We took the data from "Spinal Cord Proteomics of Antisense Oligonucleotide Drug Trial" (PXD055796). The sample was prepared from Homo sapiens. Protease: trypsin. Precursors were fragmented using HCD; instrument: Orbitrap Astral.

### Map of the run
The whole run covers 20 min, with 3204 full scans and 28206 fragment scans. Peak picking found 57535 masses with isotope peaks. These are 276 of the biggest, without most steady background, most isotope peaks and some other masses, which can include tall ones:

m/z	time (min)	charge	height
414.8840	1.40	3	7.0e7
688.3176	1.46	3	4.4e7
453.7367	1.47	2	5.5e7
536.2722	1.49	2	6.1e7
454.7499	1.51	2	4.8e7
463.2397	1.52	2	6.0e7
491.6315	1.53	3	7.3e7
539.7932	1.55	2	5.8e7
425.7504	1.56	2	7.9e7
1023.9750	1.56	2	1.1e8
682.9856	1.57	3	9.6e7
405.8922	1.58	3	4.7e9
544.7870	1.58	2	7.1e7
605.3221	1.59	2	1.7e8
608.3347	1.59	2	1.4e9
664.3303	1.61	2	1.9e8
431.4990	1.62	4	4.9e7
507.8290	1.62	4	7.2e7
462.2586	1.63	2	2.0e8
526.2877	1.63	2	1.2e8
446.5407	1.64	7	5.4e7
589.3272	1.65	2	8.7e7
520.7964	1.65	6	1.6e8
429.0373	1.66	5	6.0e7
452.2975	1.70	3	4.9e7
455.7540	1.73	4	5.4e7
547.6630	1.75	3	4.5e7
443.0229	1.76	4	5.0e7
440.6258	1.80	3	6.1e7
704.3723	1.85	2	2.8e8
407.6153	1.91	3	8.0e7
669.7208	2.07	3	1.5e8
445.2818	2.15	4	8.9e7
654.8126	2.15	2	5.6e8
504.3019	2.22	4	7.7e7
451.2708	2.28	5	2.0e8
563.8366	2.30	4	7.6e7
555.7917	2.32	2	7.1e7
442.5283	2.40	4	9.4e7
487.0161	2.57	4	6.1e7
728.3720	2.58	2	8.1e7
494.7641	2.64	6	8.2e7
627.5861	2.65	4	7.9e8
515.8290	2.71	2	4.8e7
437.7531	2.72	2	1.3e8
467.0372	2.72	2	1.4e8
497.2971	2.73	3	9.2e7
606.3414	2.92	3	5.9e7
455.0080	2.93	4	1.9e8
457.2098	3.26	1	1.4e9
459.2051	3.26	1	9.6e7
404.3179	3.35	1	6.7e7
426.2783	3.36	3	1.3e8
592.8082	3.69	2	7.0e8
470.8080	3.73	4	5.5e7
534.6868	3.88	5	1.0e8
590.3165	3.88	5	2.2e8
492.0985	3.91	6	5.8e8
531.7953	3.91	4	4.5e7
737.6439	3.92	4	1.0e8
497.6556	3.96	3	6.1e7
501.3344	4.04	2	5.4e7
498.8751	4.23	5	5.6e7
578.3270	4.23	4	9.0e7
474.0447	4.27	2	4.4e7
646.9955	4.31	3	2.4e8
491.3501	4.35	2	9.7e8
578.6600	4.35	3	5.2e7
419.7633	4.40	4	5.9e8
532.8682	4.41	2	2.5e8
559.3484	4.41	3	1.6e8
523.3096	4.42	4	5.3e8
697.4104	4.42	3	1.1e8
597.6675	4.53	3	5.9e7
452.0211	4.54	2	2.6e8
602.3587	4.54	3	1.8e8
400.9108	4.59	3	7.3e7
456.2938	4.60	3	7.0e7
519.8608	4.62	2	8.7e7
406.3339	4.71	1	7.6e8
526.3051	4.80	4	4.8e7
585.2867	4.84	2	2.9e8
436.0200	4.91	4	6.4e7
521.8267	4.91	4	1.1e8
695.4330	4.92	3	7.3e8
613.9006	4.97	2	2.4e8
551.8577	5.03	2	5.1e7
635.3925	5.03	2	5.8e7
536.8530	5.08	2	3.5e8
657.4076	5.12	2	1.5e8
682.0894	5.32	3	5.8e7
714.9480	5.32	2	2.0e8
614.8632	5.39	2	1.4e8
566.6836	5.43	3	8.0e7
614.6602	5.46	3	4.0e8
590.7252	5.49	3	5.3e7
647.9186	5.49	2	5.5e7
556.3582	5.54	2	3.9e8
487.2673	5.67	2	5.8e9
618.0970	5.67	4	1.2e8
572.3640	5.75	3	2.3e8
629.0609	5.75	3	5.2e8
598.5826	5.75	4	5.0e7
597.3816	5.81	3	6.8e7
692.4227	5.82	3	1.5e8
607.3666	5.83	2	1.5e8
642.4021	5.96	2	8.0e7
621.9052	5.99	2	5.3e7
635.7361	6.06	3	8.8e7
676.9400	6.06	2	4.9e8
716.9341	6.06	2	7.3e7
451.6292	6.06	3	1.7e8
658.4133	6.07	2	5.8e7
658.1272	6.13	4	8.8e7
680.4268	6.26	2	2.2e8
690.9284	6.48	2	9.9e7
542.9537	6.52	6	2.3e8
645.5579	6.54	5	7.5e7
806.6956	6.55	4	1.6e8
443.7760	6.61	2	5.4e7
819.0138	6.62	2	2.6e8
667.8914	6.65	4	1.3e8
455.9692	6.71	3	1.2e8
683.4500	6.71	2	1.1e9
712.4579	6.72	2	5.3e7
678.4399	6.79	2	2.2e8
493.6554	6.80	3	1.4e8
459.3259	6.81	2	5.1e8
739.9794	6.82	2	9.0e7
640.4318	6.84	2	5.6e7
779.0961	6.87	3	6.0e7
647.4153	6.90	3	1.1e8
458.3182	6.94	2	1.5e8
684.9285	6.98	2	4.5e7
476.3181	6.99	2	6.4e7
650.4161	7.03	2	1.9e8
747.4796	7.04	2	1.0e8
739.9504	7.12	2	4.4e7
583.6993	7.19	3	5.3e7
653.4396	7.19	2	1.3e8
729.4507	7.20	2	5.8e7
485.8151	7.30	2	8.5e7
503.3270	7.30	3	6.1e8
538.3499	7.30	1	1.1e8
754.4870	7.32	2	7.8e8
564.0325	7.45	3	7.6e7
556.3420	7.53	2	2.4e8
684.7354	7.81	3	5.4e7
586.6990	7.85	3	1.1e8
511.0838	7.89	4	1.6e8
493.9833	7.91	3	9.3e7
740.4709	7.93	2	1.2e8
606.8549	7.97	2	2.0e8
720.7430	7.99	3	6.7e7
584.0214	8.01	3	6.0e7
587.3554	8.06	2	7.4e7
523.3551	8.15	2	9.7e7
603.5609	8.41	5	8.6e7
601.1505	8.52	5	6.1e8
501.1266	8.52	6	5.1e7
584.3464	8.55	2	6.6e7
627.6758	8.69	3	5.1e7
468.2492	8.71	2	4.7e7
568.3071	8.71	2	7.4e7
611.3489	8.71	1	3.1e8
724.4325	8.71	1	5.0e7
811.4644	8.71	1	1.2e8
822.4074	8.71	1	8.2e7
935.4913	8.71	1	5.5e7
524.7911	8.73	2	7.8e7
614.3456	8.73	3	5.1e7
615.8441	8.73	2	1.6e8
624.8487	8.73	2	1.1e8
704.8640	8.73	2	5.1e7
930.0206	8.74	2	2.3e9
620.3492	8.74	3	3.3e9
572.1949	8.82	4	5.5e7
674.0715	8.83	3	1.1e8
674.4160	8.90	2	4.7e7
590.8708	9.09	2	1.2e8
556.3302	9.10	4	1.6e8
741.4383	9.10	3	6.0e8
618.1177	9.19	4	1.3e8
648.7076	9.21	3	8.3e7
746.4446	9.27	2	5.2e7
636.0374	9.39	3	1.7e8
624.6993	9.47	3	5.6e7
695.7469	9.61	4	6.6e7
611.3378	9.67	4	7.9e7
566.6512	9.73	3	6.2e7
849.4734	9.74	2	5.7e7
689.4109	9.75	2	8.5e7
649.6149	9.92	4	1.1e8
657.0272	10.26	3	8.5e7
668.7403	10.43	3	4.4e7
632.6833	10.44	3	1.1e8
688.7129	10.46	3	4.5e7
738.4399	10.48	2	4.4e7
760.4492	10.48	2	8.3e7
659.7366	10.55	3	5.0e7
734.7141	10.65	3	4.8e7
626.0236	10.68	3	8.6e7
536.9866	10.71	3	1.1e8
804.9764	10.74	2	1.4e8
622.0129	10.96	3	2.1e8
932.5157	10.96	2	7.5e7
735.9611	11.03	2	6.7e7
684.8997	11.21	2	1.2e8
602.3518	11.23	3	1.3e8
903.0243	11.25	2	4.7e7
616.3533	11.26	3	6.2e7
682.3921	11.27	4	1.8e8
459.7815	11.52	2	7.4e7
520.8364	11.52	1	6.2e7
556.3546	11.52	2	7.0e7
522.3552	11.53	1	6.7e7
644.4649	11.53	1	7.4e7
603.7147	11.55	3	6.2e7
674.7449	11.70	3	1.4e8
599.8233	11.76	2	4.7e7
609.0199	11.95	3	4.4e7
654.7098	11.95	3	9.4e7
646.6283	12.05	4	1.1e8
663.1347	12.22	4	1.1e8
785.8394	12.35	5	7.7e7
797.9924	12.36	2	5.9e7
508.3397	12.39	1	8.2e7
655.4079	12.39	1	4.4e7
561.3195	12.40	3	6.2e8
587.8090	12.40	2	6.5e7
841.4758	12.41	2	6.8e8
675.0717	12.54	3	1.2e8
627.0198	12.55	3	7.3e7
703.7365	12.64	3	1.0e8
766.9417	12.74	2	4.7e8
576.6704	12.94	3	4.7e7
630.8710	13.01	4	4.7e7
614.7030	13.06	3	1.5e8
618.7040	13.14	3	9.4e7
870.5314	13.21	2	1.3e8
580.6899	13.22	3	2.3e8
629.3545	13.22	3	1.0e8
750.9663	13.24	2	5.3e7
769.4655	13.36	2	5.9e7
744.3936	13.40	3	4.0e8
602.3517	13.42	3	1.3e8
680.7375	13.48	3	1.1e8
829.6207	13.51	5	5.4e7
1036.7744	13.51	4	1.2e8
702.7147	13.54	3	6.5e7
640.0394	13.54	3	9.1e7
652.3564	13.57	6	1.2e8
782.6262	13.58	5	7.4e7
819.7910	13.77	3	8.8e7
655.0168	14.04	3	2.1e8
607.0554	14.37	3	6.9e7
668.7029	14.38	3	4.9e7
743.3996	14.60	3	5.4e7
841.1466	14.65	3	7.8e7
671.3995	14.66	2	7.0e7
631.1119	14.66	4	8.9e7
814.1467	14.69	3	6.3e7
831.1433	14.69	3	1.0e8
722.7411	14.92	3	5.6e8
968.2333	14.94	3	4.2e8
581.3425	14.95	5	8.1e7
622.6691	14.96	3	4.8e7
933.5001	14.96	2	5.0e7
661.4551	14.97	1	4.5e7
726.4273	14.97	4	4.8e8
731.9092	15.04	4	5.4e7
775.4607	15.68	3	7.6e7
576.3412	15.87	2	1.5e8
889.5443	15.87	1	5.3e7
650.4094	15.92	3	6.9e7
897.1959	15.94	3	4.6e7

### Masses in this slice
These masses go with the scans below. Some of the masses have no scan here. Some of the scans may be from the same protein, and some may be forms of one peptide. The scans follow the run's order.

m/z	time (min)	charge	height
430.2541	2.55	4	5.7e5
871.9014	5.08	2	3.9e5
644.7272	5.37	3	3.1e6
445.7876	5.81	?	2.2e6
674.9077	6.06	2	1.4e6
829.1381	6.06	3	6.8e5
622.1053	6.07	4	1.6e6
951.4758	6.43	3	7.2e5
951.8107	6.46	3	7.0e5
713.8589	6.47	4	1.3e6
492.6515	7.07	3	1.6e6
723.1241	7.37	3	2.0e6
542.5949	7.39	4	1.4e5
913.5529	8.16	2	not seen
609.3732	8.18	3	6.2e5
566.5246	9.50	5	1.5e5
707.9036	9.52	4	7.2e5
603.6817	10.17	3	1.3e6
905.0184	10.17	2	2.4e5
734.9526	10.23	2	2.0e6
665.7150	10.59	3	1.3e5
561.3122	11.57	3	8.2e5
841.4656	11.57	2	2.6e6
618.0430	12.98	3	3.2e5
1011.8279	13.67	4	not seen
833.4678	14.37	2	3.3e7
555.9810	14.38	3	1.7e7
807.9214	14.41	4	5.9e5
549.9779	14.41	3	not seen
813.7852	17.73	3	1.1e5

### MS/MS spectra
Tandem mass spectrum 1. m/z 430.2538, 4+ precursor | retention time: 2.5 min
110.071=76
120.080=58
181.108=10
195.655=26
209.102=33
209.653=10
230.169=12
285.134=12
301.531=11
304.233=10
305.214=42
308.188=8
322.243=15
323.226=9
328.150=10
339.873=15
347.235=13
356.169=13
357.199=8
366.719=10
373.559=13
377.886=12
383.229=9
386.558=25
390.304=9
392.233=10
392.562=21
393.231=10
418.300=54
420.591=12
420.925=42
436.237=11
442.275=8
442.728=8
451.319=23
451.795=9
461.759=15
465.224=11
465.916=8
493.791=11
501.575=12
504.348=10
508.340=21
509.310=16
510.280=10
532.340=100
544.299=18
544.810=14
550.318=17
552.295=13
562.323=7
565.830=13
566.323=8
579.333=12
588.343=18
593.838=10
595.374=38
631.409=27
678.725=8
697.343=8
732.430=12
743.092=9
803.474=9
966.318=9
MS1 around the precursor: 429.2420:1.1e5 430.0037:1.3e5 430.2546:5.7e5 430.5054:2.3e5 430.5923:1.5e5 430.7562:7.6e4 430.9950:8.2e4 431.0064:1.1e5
Fragment matches:
451.319 y1 +K[TMTpro]
508.340 y2 +G
595.374 y3 +S
732.430 y4 +H
366.719 y4++
803.474 y5 +A
544.299 y7++ +FH
593.838 y8++ +V
418.300 b1 +[TMTpro]-I
532.340 b2 +N
631.409 b3 +V
493.791 b6++ +FHA
562.323 b7++ +H
393.231 y5-H2O++
461.759 y6-H2O++
390.304 a1
504.348 a2
181.108 internal HA-CO
209.102 internal HA
285.134 internal FH
356.169 internal FHA
110.071 immonium H
120.080 immonium F
305.214 tag ion
Leading candidate: [TMTpro]-INVFHAHSGK[TMTpro]
Probability correct: 0.99
Competing matches: -

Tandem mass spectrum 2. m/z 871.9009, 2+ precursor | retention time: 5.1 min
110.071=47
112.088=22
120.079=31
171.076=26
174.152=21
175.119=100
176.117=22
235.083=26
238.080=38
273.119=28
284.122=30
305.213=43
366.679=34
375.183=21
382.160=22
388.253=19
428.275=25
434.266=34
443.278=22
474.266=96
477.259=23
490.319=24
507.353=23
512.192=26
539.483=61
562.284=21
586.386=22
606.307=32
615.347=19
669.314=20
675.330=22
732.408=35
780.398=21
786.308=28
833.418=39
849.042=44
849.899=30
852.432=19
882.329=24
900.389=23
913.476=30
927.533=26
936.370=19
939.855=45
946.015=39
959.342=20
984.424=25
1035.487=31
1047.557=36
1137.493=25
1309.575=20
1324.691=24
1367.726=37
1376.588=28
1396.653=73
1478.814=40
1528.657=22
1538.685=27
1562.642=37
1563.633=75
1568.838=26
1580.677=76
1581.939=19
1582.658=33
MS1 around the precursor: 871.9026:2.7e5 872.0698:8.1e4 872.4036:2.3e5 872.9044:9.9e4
Fragment matches:
175.119 y1 +R
474.266 y4 +ALD
833.418 y7 +FPD
1137.493 y10 +GSC[Carbamidomethyl]
606.307 b3 +[TMTpro]-EGD
273.119 y2-NH3
669.314 y6-NH3
112.088 immonium R-NH3
120.079 immonium F
305.213 tag ion
Leading candidate: [TMTpro]-EGDGSC[Carbamidomethyl]FPDALDR
Probability correct: 0.90
Competing matches: -

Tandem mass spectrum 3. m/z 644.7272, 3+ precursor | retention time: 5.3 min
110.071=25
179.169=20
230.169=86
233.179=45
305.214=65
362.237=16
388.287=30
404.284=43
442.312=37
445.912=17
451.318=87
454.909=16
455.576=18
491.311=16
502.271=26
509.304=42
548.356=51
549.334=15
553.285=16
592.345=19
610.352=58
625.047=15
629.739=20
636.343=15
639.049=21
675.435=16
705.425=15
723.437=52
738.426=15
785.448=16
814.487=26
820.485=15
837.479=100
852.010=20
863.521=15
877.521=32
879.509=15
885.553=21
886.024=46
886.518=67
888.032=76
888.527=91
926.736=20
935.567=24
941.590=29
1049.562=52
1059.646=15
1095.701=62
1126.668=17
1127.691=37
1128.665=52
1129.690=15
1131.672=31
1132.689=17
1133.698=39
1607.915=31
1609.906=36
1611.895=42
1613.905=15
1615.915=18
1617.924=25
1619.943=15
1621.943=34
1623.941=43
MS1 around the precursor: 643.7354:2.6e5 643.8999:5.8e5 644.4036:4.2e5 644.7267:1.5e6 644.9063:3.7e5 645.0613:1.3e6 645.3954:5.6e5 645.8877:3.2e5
Fragment matches:
451.318 y1 +K[TMTpro]
442.312 y2++ +K[TMTpro]
1095.701 y4 +PD
548.356 y4++
362.237 b1 +[TMTpro]-G
509.304 b2 +F
610.352 b3 +T
723.437 b4 +L
837.479 b5 +N
1049.562 b7 +PD
491.311 y3-NH3++
592.345 b3-H2O
705.425 b4-H2O
639.049 precursor-NH3+++
305.214 tag ion
Leading candidate: [TMTpro]-GFTLNPDK[TMTpro]K[TMTpro]
Probability correct: 0.99
Competing matches: -

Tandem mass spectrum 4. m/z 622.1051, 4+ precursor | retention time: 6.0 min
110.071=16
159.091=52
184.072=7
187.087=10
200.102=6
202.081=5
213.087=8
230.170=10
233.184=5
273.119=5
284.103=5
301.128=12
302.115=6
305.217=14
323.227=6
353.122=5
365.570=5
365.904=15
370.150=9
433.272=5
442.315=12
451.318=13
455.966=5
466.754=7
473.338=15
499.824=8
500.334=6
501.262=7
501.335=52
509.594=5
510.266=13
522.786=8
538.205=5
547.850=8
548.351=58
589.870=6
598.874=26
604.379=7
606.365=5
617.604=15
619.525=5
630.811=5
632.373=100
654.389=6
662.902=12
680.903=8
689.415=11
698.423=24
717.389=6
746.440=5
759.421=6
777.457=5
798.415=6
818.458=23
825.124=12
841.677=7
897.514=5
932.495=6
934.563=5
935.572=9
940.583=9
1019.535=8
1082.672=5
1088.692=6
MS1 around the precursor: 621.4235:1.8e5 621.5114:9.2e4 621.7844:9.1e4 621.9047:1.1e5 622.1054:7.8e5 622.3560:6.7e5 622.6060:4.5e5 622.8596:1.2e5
Fragment matches:
451.318 y1 +K[TMTpro]
442.315 y2++ +K[TMTpro]
499.824 y3++ +D
548.351 y4++ +P
365.904 y4+++
598.874 y5++ +T
662.902 y6++ +Q
698.423 y7++ +A
777.457 y9++ +SA
501.335 b2 +[TMTpro]-PV
632.373 b3 +M
818.458 b4 +W
932.495 b5 +N
1019.535 b6 +S
589.870 y5-H2O++
654.389 y6-NH3++
689.415 y7-H2O++
473.338 a2
604.379 a3
617.604 precursor-H2O++++
184.072 internal NS-H2O
200.102 internal AQ
202.081 internal NS
213.087 internal PD
273.119 internal NSA
301.128 internal WN
159.091 immonium W
Leading candidate: [TMTpro]-PVMWNSAAQTPDK[TMTpro]K[TMTpro]
Probability correct: 0.99
Competing matches: -

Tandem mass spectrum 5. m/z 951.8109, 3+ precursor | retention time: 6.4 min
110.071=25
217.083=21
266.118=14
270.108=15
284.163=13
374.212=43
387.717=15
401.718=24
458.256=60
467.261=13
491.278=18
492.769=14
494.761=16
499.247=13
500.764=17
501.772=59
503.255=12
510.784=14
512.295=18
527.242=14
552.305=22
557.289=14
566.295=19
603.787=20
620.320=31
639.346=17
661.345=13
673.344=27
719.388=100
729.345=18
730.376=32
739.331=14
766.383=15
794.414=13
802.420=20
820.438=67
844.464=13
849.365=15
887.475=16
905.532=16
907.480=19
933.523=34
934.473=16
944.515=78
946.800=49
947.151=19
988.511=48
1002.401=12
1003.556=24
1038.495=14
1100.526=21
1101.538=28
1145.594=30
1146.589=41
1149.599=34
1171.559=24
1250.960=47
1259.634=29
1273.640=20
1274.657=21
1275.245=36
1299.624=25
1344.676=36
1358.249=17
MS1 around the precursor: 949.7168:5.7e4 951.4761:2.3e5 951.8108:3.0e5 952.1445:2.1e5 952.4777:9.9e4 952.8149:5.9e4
Fragment matches:
374.212 y4
503.255 y5 +E
730.376 y8 +GAV
491.278 b2 +[TMTpro]-AD
620.320 b3 +E
719.388 b4 +V
820.438 b5 +T
933.523 b6 +L
1149.599 b8 +SE
802.420 b5-H2O
1259.634 b10-H2O
Leading candidate: [TMTpro]-ADEVTLSEAGSTAGAAETRGAVEGAAR isolated at M+2
Probability correct: 0.90
Competing matches: -

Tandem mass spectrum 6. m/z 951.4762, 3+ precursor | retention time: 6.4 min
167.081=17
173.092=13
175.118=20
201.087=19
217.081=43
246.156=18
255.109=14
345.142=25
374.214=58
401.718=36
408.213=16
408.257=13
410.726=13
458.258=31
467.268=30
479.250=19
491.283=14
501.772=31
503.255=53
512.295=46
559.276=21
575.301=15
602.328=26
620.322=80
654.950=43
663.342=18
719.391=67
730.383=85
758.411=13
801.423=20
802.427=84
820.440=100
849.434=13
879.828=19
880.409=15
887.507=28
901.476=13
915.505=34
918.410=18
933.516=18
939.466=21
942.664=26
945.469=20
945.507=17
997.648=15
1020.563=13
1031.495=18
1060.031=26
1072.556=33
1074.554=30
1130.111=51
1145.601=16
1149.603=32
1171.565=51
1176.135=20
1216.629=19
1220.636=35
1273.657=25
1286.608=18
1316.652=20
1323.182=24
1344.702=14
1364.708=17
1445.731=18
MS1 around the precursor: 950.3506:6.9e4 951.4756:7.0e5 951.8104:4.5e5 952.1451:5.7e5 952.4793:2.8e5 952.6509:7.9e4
Fragment matches:
175.118 y1 +R
246.156 y2 +A
374.214 y4 +GA
503.255 y5 +E
602.328 y6 +V
730.383 y8 +GA
559.276 y11++ +ETR[Deamidated]
1316.652 y14 +GAA
491.283 b2 +[TMTpro]-AD
620.322 b3 +E
719.391 b4 +V
820.440 b5 +T
933.516 b6 +L
1020.563 b7 +S
1149.603 b8 +E
1220.636 b9 +A
1364.708 b11 +GS
1171.565 y12-NH3
802.427 b5-H2O
915.505 b6-H2O
945.469 precursor-H2O+++
173.092 internal TA
201.087 internal EA
217.081 internal SE
345.142 internal SEAG
Leading candidate: [TMTpro]-ADEVTLSEAGSTAGAAETR[Deamidated]GAVEGAAR
Probability correct: 0.85
Competing matches: -

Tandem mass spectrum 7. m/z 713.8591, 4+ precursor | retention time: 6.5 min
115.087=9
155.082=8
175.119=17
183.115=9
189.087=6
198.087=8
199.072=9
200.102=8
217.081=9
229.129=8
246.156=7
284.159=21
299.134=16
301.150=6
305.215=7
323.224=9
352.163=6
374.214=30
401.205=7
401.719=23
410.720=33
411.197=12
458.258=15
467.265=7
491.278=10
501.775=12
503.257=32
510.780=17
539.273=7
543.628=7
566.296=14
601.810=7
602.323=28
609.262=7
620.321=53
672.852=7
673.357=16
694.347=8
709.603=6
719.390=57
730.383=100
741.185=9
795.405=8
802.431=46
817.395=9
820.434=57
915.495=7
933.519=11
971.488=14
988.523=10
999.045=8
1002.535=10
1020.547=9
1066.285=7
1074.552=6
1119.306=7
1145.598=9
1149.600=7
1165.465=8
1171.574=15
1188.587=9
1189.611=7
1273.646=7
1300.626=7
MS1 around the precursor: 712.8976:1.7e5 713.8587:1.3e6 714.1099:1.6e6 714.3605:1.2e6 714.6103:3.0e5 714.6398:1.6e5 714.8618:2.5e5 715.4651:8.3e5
Same neutral mass as scan 6, in a different charge state and at about the same time. Shared peaks include that scan's b7, b8, y1, y2, y4, y5, y6 and y8.
Fragment matches:
175.119 y1 +R
246.156 y2 +A
374.214 y4 +GA
503.257 y5 +E
602.323 y6 +V
673.357 y7 +A
730.383 y8 +G
988.523 y10 +TR[Deamidated]
1188.587 y12 +AE
694.347 y15++ +AGA
491.278 b2 +[TMTpro]-AD
620.321 b3 +E
719.390 b4 +V
820.434 b5 +T
933.519 b6 +L
1020.547 b7 +S
1149.600 b8 +E
229.129 y2-NH3
971.488 y10-NH3
1171.574 y12-NH3
802.431 b5-H2O
1002.535 b7-H2O
709.603 precursor-NH3++++
189.087 internal ST
199.072 internal SE-H2O
200.102 internal AGA
217.081 internal SE
301.150 internal TAGA
401.205 internal LSEA
305.215 tag ion
Leading candidate: [TMTpro]-ADEVTLSEAGSTAGAAETR[Deamidated]GAVEGAAR
Probability correct: 0.90
Competing matches: -

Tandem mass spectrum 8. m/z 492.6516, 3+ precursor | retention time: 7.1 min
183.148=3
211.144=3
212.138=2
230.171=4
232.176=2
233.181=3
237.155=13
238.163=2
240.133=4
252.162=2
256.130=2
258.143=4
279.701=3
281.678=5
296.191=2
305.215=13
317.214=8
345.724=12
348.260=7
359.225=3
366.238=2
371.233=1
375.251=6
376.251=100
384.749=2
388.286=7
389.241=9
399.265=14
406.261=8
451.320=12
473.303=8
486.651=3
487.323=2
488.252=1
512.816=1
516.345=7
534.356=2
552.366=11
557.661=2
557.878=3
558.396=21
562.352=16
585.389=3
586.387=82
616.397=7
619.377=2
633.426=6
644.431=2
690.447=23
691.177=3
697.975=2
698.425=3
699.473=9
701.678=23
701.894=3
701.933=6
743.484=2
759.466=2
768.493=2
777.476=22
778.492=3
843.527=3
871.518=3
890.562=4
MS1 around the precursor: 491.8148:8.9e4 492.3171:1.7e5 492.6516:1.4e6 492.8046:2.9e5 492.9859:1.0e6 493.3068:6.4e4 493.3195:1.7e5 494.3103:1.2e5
Fragment matches:
451.320 y1 +K[TMTpro]
534.356 y2 +T[Dehydrated]
633.426 y3 +V
317.214 y3++
690.447 y4 +G
345.724 y4++
777.476 y5 +S
389.241 y5++
890.562 y6 +I
376.251 b1 +[TMTpro]-A
473.303 b2 +P
586.387 b3 +I
699.473 b4 +I
843.527 b6 +SG
516.345 y2-H2O
616.397 y3-NH3
759.466 y5-H2O
768.493 b5-H2O
348.260 a1
558.396 a3
486.651 precursor-H2O+++
183.148 internal PI-CO
211.144 internal PI
240.133 internal GVT[Dehydrated]
258.143 internal ISG
305.215 tag ion
Leading candidate: [TMTpro]-APIISGVT[Dehydrated]K[TMTpro]
Probability correct: 0.85
Competing matches: -

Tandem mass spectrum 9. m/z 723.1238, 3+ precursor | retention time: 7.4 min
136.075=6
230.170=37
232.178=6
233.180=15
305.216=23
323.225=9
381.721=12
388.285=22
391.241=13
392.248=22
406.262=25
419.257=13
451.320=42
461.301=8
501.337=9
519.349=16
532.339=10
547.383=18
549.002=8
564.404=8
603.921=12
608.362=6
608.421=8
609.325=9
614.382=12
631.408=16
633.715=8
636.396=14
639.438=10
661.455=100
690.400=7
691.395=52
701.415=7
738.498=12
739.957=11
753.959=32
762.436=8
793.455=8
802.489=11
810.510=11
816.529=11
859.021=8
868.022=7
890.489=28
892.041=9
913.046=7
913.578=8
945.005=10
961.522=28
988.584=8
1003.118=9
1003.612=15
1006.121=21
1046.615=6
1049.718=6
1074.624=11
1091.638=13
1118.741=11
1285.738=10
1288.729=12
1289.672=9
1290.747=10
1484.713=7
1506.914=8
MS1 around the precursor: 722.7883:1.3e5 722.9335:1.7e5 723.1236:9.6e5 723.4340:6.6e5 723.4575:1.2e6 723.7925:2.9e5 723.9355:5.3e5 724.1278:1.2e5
Fragment matches:
451.320 y1 +K[TMTpro]
564.404 y2 +L
661.455 y3 +P
547.383 y4++ +K[TMTpro]
603.921 y5++ +L
639.438 y6++ +A
406.262 b1 +[TMTpro]-T
519.349 b2 +L
691.395 b4 +GD
762.436 b5 +A
890.489 b6 +Q
961.522 b7 +A
1074.624 b8 +L
1506.914 b9 +K[TMTpro]
753.959 b9++
802.489 b10++ +P
859.021 b11++ +L
501.337 b2-H2O
1046.615 a8
305.216 tag ion
Leading candidate: [TMTpro]-TLGDAQALK[TMTpro]PLK[TMTpro]
Probability correct: 0.99
Competing matches: -

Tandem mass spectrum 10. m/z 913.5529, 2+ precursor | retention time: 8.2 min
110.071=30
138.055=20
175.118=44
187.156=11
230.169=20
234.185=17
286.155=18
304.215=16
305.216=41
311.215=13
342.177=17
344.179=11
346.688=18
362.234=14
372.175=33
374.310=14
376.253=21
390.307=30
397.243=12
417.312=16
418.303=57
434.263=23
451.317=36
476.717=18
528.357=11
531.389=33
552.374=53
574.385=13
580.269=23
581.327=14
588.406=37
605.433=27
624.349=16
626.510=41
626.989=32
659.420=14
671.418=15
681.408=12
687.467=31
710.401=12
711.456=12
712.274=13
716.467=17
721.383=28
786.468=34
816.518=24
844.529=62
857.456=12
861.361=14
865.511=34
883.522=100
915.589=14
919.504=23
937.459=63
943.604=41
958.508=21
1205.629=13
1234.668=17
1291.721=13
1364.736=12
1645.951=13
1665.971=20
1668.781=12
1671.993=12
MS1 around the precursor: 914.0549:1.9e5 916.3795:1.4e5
Fragment matches:
451.317 y1 +K[TMTpro]
552.374 y2 +T
786.468 y4 +YA
883.522 y5 +P
418.303 b1 +[TMTpro]-I
531.389 b2 +L
588.406 b3 +G
716.467 b4 +Q
844.529 b5 +Q
943.604 b6 +V
865.511 y5-H2O
390.307 a1
305.216 tag ion
Leading candidate: [TMTpro]-ILGQQVPYATK[TMTpro]
Probability correct: 0.99
Competing matches: -

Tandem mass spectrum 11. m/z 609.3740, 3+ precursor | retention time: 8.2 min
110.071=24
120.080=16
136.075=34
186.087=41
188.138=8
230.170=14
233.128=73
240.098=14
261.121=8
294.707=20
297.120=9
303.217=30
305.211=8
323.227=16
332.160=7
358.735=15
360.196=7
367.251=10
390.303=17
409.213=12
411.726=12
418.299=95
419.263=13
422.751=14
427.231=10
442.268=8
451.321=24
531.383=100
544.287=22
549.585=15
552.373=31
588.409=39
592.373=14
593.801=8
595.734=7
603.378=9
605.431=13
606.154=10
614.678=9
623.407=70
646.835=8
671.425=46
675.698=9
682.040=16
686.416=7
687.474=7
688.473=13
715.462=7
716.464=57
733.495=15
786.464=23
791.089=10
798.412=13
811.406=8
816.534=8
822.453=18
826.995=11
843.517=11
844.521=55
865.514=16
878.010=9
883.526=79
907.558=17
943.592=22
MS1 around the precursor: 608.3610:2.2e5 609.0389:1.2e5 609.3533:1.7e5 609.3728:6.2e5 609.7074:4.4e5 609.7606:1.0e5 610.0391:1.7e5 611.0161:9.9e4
The same neutral mass as scan 10, at another charge and at about the same time. The peaks in common include that scan's b3, b4, b5, b6, y1, y2, y4 and y5.
Fragment matches:
451.321 y1 +K[TMTpro]
552.373 y2 +T
623.407 y3 +A
786.464 y4 +Y
883.526 y5 +P
442.268 y5++
418.299 b1 +[TMTpro]-I
531.383 b2 +L
588.409 b3 +G
716.464 b4 +Q
844.521 b5 +Q
943.592 b6 +V
865.514 y5-H2O
390.303 a1
688.473 a4
816.534 a5
603.378 precursor-H2O+++
186.087 internal GQ
332.160 internal PYA
360.196 internal VPY
427.231 internal LGQQ
136.075 immonium Y
Leading candidate: [TMTpro]-ILGQQVPYATK[TMTpro]
Probability correct: 0.99
Competing matches: -

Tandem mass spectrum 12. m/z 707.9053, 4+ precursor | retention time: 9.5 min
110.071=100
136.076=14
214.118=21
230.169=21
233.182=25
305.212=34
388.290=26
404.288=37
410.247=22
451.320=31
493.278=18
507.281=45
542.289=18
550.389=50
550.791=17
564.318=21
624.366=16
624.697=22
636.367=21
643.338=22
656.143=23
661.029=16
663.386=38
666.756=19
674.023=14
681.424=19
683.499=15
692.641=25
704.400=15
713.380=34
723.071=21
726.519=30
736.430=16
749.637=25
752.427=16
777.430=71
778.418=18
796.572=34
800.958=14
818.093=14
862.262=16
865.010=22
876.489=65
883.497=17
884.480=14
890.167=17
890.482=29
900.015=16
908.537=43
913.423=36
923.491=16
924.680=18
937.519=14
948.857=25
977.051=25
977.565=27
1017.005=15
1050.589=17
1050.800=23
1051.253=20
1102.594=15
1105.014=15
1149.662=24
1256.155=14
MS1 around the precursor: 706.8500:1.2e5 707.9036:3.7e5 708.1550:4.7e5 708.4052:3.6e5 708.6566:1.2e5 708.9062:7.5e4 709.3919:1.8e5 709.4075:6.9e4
Fragment matches:
451.320 y1 +K[TMTpro]
550.389 y2 +V
681.424 y3 +M
1149.662 y7
865.010 y9++ +FK[TMTpro]
908.537 y10++ +S
977.051 y11++ +H
404.288 b1 +[TMTpro]-V
564.318 b2 +C[Carbamidomethyl]
663.386 b3 +V
777.430 b4 +N
876.489 b5 +V
507.281 b6++ +H
550.791 b7++ +S
900.015 y10-NH3++
542.289 b7-NH3++
214.118 internal VN
110.071 immonium H
Leading candidate: [TMTpro]-VC[Carbamidomethyl]VNVHSFK[TMTpro]PEELMVK[TMTpro]
Probability correct: 0.99
Competing matches: -

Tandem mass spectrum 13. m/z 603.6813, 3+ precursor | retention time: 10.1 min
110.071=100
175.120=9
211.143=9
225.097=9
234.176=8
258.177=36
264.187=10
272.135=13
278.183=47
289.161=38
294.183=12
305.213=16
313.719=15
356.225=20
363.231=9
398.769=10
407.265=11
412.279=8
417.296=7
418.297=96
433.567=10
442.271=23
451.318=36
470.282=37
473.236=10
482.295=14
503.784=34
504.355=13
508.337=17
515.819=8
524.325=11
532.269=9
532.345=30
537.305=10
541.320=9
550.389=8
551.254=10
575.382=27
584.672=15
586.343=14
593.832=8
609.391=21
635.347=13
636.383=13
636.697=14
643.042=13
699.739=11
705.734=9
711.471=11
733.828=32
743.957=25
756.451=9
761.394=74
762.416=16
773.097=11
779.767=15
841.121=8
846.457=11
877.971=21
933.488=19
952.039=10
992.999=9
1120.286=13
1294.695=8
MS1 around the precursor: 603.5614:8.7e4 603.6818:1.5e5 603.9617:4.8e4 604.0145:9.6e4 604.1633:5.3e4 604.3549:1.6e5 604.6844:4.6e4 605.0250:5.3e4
Fragment matches:
175.120 y1 +R
289.161 y2 +N
551.254 y4 +FD
761.394 y6 +PI
1294.695 y11
418.297 b1 +[TMTpro]-L
711.471 b4 +PPV
272.135 y2-NH3
515.819 b7-H2O++
294.183 internal PPV
407.265 internal PPVL
473.236 internal PIFD
110.071 immonium H
305.213 tag ion
Leading candidate: [TMTpro]-LPPVLSHPIFDNR
Probability correct: 0.99
Competing matches: -

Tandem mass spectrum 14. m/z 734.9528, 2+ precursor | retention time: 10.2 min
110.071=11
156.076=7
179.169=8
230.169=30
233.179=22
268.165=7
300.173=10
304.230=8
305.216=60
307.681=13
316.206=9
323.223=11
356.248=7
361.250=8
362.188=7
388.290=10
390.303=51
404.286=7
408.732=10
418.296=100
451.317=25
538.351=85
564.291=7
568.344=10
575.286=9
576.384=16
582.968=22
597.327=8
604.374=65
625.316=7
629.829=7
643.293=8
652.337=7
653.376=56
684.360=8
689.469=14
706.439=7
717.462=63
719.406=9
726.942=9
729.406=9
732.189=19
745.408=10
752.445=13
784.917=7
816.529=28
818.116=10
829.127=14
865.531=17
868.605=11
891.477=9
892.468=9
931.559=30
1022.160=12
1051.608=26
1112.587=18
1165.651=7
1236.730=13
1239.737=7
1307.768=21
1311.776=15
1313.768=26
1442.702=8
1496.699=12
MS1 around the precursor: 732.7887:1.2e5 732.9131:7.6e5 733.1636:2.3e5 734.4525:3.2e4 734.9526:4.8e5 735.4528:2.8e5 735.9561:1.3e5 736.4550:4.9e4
Fragment matches:
451.317 y1 +K[TMTpro]
538.351 y2 +S
653.376 y3 +D
752.445 y4 +V
865.531 y5 +L
1051.608 y6 +W
418.296 b1 +[TMTpro]-I
604.374 b2 +W
717.462 b3 +L
816.529 b4 +V
931.559 b5 +D
390.303 a1
576.384 a2
689.469 a3
305.216 tag ion
Leading candidate: [TMTpro]-IWLVDSK[TMTpro]
Probability correct: 0.99
Competing matches: -

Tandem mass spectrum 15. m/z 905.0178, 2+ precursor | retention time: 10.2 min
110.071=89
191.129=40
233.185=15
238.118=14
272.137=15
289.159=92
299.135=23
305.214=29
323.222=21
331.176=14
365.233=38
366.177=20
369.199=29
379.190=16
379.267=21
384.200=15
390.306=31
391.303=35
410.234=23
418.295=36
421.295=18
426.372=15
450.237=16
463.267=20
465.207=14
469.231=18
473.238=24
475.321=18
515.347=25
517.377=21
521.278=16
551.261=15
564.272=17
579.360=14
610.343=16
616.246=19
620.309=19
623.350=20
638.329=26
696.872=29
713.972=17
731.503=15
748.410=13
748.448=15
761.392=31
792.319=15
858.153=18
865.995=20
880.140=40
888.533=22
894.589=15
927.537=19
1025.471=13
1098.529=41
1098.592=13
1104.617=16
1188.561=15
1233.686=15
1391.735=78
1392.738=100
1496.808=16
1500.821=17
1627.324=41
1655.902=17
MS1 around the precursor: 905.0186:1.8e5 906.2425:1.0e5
Same neutral mass as scan 13, at another charge and at about the same time. Recurring here: scan 13's b1, y2 and y6.
Fragment matches:
289.159 y2 +NR
761.392 y6
1391.735 y12
418.295 b1 +[TMTpro]-L
515.347 b2 +P
272.137 y2-NH3
390.306 a1
473.238 internal PIFD
110.071 immonium H
305.214 tag ion
1392.738 y12 iso1
Leading candidate: [TMTpro]-LPPVLSHPIFDNR
Probability correct: 0.90
Competing matches: -

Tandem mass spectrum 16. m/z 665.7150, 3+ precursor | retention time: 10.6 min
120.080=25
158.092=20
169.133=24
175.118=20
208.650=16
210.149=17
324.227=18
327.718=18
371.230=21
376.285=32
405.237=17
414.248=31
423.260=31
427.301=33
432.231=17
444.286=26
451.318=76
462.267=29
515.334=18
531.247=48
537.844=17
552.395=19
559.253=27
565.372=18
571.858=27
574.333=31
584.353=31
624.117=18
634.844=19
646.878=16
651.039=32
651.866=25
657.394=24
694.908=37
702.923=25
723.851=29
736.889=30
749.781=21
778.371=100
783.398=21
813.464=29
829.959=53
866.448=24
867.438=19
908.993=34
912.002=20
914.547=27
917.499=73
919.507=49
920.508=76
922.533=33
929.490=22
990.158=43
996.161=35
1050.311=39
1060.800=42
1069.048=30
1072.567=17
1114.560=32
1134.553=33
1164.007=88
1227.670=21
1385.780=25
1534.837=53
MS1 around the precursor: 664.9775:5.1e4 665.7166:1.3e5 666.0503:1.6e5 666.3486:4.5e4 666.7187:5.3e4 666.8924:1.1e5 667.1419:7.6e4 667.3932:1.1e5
Fragment matches:
175.118 y1 +R
866.448 y7
1114.560 y9 +TF
1534.837 y13
158.092 y1-NH3
327.718 b3-NH3++
120.080 immonium F
Leading candidate: [TMTpro]-RPLPLTFSDTLQFR
Probability correct: 0.90
Competing matches: -

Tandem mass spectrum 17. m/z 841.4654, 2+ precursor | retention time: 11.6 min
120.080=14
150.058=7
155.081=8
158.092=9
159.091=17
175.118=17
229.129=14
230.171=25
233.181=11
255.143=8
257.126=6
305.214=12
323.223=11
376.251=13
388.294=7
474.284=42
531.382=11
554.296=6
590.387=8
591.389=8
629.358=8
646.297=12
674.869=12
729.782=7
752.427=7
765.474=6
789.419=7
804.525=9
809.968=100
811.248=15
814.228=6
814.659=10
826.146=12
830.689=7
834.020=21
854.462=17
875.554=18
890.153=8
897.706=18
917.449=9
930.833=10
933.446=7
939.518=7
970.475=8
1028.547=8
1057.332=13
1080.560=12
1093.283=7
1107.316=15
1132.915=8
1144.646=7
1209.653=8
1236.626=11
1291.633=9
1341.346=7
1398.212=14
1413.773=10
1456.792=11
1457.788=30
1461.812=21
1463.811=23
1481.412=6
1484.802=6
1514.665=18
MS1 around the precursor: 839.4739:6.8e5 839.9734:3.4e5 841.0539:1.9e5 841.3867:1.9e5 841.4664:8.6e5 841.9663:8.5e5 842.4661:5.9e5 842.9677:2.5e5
Fragment matches:
175.118 y1 +R
474.284 y3 +WL
376.251 b1 +[TMTpro]-A
590.387 b3 +TL
804.525 b5 +TL
875.554 b6 +A
158.092 y1-NH3
159.091 immonium W
305.214 tag ion
Leading candidate: [TMTpro]-ATLTLAM[Oxidation]ADWLR
Probability correct: 0.99
Competing matches: -

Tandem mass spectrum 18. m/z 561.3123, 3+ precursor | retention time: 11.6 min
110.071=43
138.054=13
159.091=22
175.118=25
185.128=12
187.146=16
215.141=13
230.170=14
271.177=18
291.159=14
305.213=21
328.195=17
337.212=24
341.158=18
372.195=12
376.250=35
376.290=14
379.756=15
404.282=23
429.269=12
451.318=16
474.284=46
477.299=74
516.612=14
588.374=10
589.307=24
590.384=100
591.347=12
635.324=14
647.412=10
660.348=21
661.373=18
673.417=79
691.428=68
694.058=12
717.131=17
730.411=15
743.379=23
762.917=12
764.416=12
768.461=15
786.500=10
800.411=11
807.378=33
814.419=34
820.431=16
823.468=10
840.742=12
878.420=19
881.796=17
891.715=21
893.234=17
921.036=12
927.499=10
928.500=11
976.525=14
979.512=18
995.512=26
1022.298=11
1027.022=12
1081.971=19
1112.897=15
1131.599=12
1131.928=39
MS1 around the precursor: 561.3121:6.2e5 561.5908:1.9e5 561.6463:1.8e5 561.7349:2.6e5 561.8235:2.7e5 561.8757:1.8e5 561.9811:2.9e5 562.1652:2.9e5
Same neutral mass as scan 17, at another charge and at about the same time. The peaks in common include that scan's b1, b3, y1 and y3.
Fragment matches:
175.118 y1 +R
474.284 y3 +WL
589.307 y4 +D
660.348 y5 +A
807.378 y6 +M[Oxidation]
878.420 y7 +A
376.250 b1 +[TMTpro]-A
477.299 b2 +T
590.384 b3 +L
691.428 b4 +T
271.177 y2-NH3
743.379 y6-CH4SO
814.419 y7-CH4SO
927.499 y8-CH4SO
673.417 b4-H2O
786.500 b5-H2O
185.128 internal LA
429.269 internal TLTL
159.091 immonium W
305.213 tag ion
928.500 y8-CH4SO iso1
Leading candidate: [TMTpro]-ATLTLAM[Oxidation]ADWLR
Probability correct: 0.99
Competing matches: -

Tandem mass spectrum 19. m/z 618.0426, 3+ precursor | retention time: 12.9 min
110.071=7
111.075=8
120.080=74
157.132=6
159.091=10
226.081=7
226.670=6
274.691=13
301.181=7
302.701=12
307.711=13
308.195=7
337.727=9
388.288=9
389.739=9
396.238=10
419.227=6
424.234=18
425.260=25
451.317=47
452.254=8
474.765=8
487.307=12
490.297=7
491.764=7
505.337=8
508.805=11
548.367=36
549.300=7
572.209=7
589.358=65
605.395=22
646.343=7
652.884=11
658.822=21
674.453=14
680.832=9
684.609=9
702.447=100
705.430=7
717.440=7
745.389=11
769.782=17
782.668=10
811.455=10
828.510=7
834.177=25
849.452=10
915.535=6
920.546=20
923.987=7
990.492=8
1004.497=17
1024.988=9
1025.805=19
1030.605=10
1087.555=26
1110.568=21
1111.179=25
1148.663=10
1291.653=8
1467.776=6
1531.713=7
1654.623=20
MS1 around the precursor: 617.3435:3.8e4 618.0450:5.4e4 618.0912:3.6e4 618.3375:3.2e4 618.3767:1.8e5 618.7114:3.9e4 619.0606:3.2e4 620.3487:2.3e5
Fragment matches:
451.317 y1 +K[TMTpro]
548.367 y2 +P
274.691 y2++
605.395 y3 +G
589.358 b3 +[TMTpro]-GLN
702.447 b4 +I
920.546 b6 +FA
1148.663 b8 +VE
915.535 y6-NH3
674.453 a4
120.080 immonium F
Leading candidate: [TMTpro]-GLNIFAVEVGPK[TMTpro]
Probability correct: 0.99
Competing matches: -

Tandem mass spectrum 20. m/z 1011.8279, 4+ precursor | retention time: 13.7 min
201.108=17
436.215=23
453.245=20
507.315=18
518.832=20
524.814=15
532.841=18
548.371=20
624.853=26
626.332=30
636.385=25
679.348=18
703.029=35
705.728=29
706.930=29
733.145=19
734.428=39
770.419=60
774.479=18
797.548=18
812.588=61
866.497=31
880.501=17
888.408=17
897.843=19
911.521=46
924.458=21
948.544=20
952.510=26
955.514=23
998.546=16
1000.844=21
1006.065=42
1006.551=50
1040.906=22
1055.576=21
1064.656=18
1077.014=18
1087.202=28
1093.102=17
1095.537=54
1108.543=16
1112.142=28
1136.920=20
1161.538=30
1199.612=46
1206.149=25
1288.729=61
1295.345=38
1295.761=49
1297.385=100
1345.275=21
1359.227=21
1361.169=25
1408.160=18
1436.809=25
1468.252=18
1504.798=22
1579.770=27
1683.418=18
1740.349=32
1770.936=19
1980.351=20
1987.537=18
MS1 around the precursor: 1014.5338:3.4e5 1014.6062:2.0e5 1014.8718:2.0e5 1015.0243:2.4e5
Fragment matches:
734.428 y12++
948.544 y16++
1006.065 y17++ +D
1055.576 y18++ +V
1112.142 y19++ +L
1288.729 y23++
1064.656 b4
532.841 b4++
911.521 b12++
Leading candidate: [TMTpro]-K[TMTpro]TPESFLGPNAALVDLDSLVSRPGPTPPGAK[TMTpro]
Probability correct: 0.60
Competing matches: -

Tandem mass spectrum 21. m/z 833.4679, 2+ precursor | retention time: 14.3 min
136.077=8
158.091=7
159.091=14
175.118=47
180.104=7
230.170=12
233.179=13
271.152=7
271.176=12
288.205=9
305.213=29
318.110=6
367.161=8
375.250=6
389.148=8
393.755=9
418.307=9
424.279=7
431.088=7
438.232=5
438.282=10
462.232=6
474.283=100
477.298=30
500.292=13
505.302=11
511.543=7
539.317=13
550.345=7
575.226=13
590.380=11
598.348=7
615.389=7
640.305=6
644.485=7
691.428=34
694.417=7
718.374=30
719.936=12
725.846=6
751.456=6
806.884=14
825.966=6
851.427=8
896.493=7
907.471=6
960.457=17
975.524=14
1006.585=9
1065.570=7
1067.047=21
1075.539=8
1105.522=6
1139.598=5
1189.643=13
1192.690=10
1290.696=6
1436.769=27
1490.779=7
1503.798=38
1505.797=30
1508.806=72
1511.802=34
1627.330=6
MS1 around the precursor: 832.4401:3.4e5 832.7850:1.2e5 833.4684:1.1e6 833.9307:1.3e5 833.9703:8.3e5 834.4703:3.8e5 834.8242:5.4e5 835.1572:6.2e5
Compared with scan 18, the neutral mass is about 15.99 Da lighter. The peaks in common include scan 18's b2, b3, b4, y1 and y3.
Fragment matches:
175.118 y1 +R
288.205 y2 +L
474.283 y3 +W
975.524 y8
1189.643 y10 +LT
1290.696 y11 +T
477.298 b2 +[TMTpro]-AT
590.380 b3 +L
691.428 b4 +T
1006.585 b7 +LAM
158.091 y1-NH3
271.176 y2-NH3
318.110 internal MAD
389.148 internal AMAD
159.091 immonium W
305.213 tag ion
Leading candidate: [TMTpro]-ATLTLAMADWLR
Probability correct: 0.99
Competing matches: -

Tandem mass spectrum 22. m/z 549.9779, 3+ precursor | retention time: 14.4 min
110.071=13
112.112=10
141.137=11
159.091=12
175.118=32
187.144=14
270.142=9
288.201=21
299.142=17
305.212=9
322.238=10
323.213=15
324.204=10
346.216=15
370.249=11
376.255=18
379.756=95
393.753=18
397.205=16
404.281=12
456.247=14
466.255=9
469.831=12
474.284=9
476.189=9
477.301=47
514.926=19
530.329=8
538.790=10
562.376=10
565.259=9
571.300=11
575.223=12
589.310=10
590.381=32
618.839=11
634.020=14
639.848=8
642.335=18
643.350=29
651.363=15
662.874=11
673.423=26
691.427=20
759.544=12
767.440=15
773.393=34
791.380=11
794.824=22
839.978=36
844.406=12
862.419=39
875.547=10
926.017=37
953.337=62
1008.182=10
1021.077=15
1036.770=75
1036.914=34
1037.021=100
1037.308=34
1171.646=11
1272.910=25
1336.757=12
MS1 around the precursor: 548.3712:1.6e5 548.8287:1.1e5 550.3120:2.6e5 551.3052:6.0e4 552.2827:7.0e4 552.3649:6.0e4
Fragment matches:
175.118 y1 +R
288.201 y2 +L
474.284 y3 +W
571.300 y4 +D[Dehydrated]
642.335 y5 +A
844.406 y7 +AM
1171.646 y10 +LTL
376.255 b1 +[TMTpro]-A
477.301 b2 +T
590.381 b3 +L
691.427 b4 +T
875.547 b6 +LA
673.423 b4-H2O
159.091 immonium W
305.212 tag ion
Leading candidate: [TMTpro]-ATLTLAMAD[Dehydrated]WLR
Probability correct: 0.45
Competing matches: [TMTpro]-ATLT[Dehydrated]LAMADWLR - 0.15

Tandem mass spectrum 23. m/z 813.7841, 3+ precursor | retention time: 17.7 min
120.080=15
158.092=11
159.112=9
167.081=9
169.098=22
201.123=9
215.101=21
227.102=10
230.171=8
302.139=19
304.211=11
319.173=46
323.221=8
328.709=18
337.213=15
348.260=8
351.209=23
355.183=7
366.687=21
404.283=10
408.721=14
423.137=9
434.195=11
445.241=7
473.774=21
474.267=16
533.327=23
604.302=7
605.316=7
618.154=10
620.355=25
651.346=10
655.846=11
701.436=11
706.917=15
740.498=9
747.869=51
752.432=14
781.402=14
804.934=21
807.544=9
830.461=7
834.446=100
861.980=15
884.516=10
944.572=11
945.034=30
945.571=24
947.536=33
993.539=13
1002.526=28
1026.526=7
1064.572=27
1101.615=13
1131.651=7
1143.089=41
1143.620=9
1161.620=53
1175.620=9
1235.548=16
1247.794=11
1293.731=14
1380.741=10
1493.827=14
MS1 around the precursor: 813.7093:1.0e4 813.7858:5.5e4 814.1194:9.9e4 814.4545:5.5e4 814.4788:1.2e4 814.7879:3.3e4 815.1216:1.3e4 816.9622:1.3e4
Fragment matches:
319.173 y3 +SGR
434.195 y4 +D
604.302 y6 +GI
830.461 y8 +LL
993.539 y9 +Y
1064.572 y10 +A
1161.620 y11 +P
404.283 b1 +[TMTpro]-V
533.327 b2 +E
620.355 b3 +S
834.446 b5 +VD
947.536 b6 +L
1131.651 b8 +LA
158.092 y1-NH3
1143.620 y11-H2O
445.241 internal PAYL
120.080 immonium F
Leading candidate: [TMTpro]-VESVDLLAFPAYLLGIDSGR
Probability correct: 0.99
Competing matches: -

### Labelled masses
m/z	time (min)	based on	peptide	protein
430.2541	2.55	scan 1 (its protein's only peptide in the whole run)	[TMTpro]-INVFHAHSGK[TMTpro]	S100A1 (rests on one peptide)
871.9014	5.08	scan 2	[TMTpro]-EGDGSC[Carbamidomethyl]FPDALDR	CHI3L1
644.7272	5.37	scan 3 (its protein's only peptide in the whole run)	[TMTpro]-GFTLNPDK[TMTpro]K[TMTpro]	MATN2 (rests on one peptide)
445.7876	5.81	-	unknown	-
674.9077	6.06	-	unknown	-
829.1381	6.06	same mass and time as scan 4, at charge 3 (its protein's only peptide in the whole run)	[TMTpro]-PVMWNSAAQTPDK[TMTpro]K[TMTpro]	RFTN2 (rests on one peptide)
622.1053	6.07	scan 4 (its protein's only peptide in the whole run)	[TMTpro]-PVMWNSAAQTPDK[TMTpro]K[TMTpro]	RFTN2 (rests on one peptide)
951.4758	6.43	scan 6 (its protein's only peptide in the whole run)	[TMTpro]-ADEVTLSEAGSTAGAAETR[Deamidated]GAVEGAAR	PALM (rests on one peptide)
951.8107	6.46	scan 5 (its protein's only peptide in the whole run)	[TMTpro]-ADEVTLSEAGSTAGAAETRGAVEGAAR isolated at M+2	PALM (rests on one peptide)
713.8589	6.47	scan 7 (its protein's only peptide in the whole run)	[TMTpro]-ADEVTLSEAGSTAGAAETR[Deamidated]GAVEGAAR	PALM (rests on one peptide)
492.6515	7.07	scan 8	[TMTpro]-APIISGVT[Dehydrated]K[TMTpro]	TPPP
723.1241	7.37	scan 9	[TMTpro]-TLGDAQALK[TMTpro]PLK[TMTpro]	INF2
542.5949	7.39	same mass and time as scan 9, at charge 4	[TMTpro]-TLGDAQALK[TMTpro]PLK[TMTpro]	INF2
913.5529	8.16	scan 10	[TMTpro]-ILGQQVPYATK[TMTpro]	CHI3L1
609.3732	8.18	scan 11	[TMTpro]-ILGQQVPYATK[TMTpro]	CHI3L1
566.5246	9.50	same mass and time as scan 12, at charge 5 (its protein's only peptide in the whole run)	[TMTpro]-VC[Carbamidomethyl]VNVHSFK[TMTpro]PEELMVK[TMTpro]	HSPB8 (rests on one peptide)
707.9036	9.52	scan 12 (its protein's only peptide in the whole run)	[TMTpro]-VC[Carbamidomethyl]VNVHSFK[TMTpro]PEELMVK[TMTpro]	HSPB8 (rests on one peptide)
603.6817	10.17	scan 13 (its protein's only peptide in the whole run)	[TMTpro]-LPPVLSHPIFDNR	RELA (rests on one peptide)
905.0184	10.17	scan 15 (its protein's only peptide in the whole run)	[TMTpro]-LPPVLSHPIFDNR	RELA (rests on one peptide)
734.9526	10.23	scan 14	[TMTpro]-IWLVDSK[TMTpro]	ME1
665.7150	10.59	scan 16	[TMTpro]-RPLPLTFSDTLQFR	MYO1F
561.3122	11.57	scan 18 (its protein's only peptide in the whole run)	[TMTpro]-ATLTLAM[Oxidation]ADWLR	SYNM (rests on one peptide)
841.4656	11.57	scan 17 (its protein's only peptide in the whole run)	[TMTpro]-ATLTLAM[Oxidation]ADWLR	SYNM (rests on one peptide)
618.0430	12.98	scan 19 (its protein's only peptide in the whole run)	[TMTpro]-GLNIFAVEVGPK[TMTpro]	EFCAB7 (rests on one peptide)
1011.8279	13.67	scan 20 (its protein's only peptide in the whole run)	[TMTpro]-K[TMTpro]TPESFLGPNAALVDLDSLVSRPGPTPPGAK[TMTpro] (uncertain)	EPN1, if the peptide is right (rests on one peptide)
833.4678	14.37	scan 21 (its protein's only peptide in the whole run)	[TMTpro]-ATLTLAMADWLR	SYNM (rests on one peptide)
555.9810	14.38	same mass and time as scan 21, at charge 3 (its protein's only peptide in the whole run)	[TMTpro]-ATLTLAMADWLR	SYNM (rests on one peptide)
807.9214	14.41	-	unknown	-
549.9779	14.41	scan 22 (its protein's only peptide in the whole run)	[TMTpro]-ATLTLAMAD[Dehydrated]WLR (only a guess)	SYNM, if the peptide is right (rests on one peptide)
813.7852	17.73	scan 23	[TMTpro]-VESVDLLAFPAYLLGIDSGR	MYO1F

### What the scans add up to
- Scans 2, 10 and 11: 2 peptides of Chitinase-3-like protein 1 (CHI3L1, P36222). These scans cover residues 36-48 and 311-321 of its 383 residues.
- Scans 16 and 23: 2 peptides of Unconventional myosin-If (MYO1F, O00160). These scans cover residues 297-316 and 865-878 of its 1098 residues.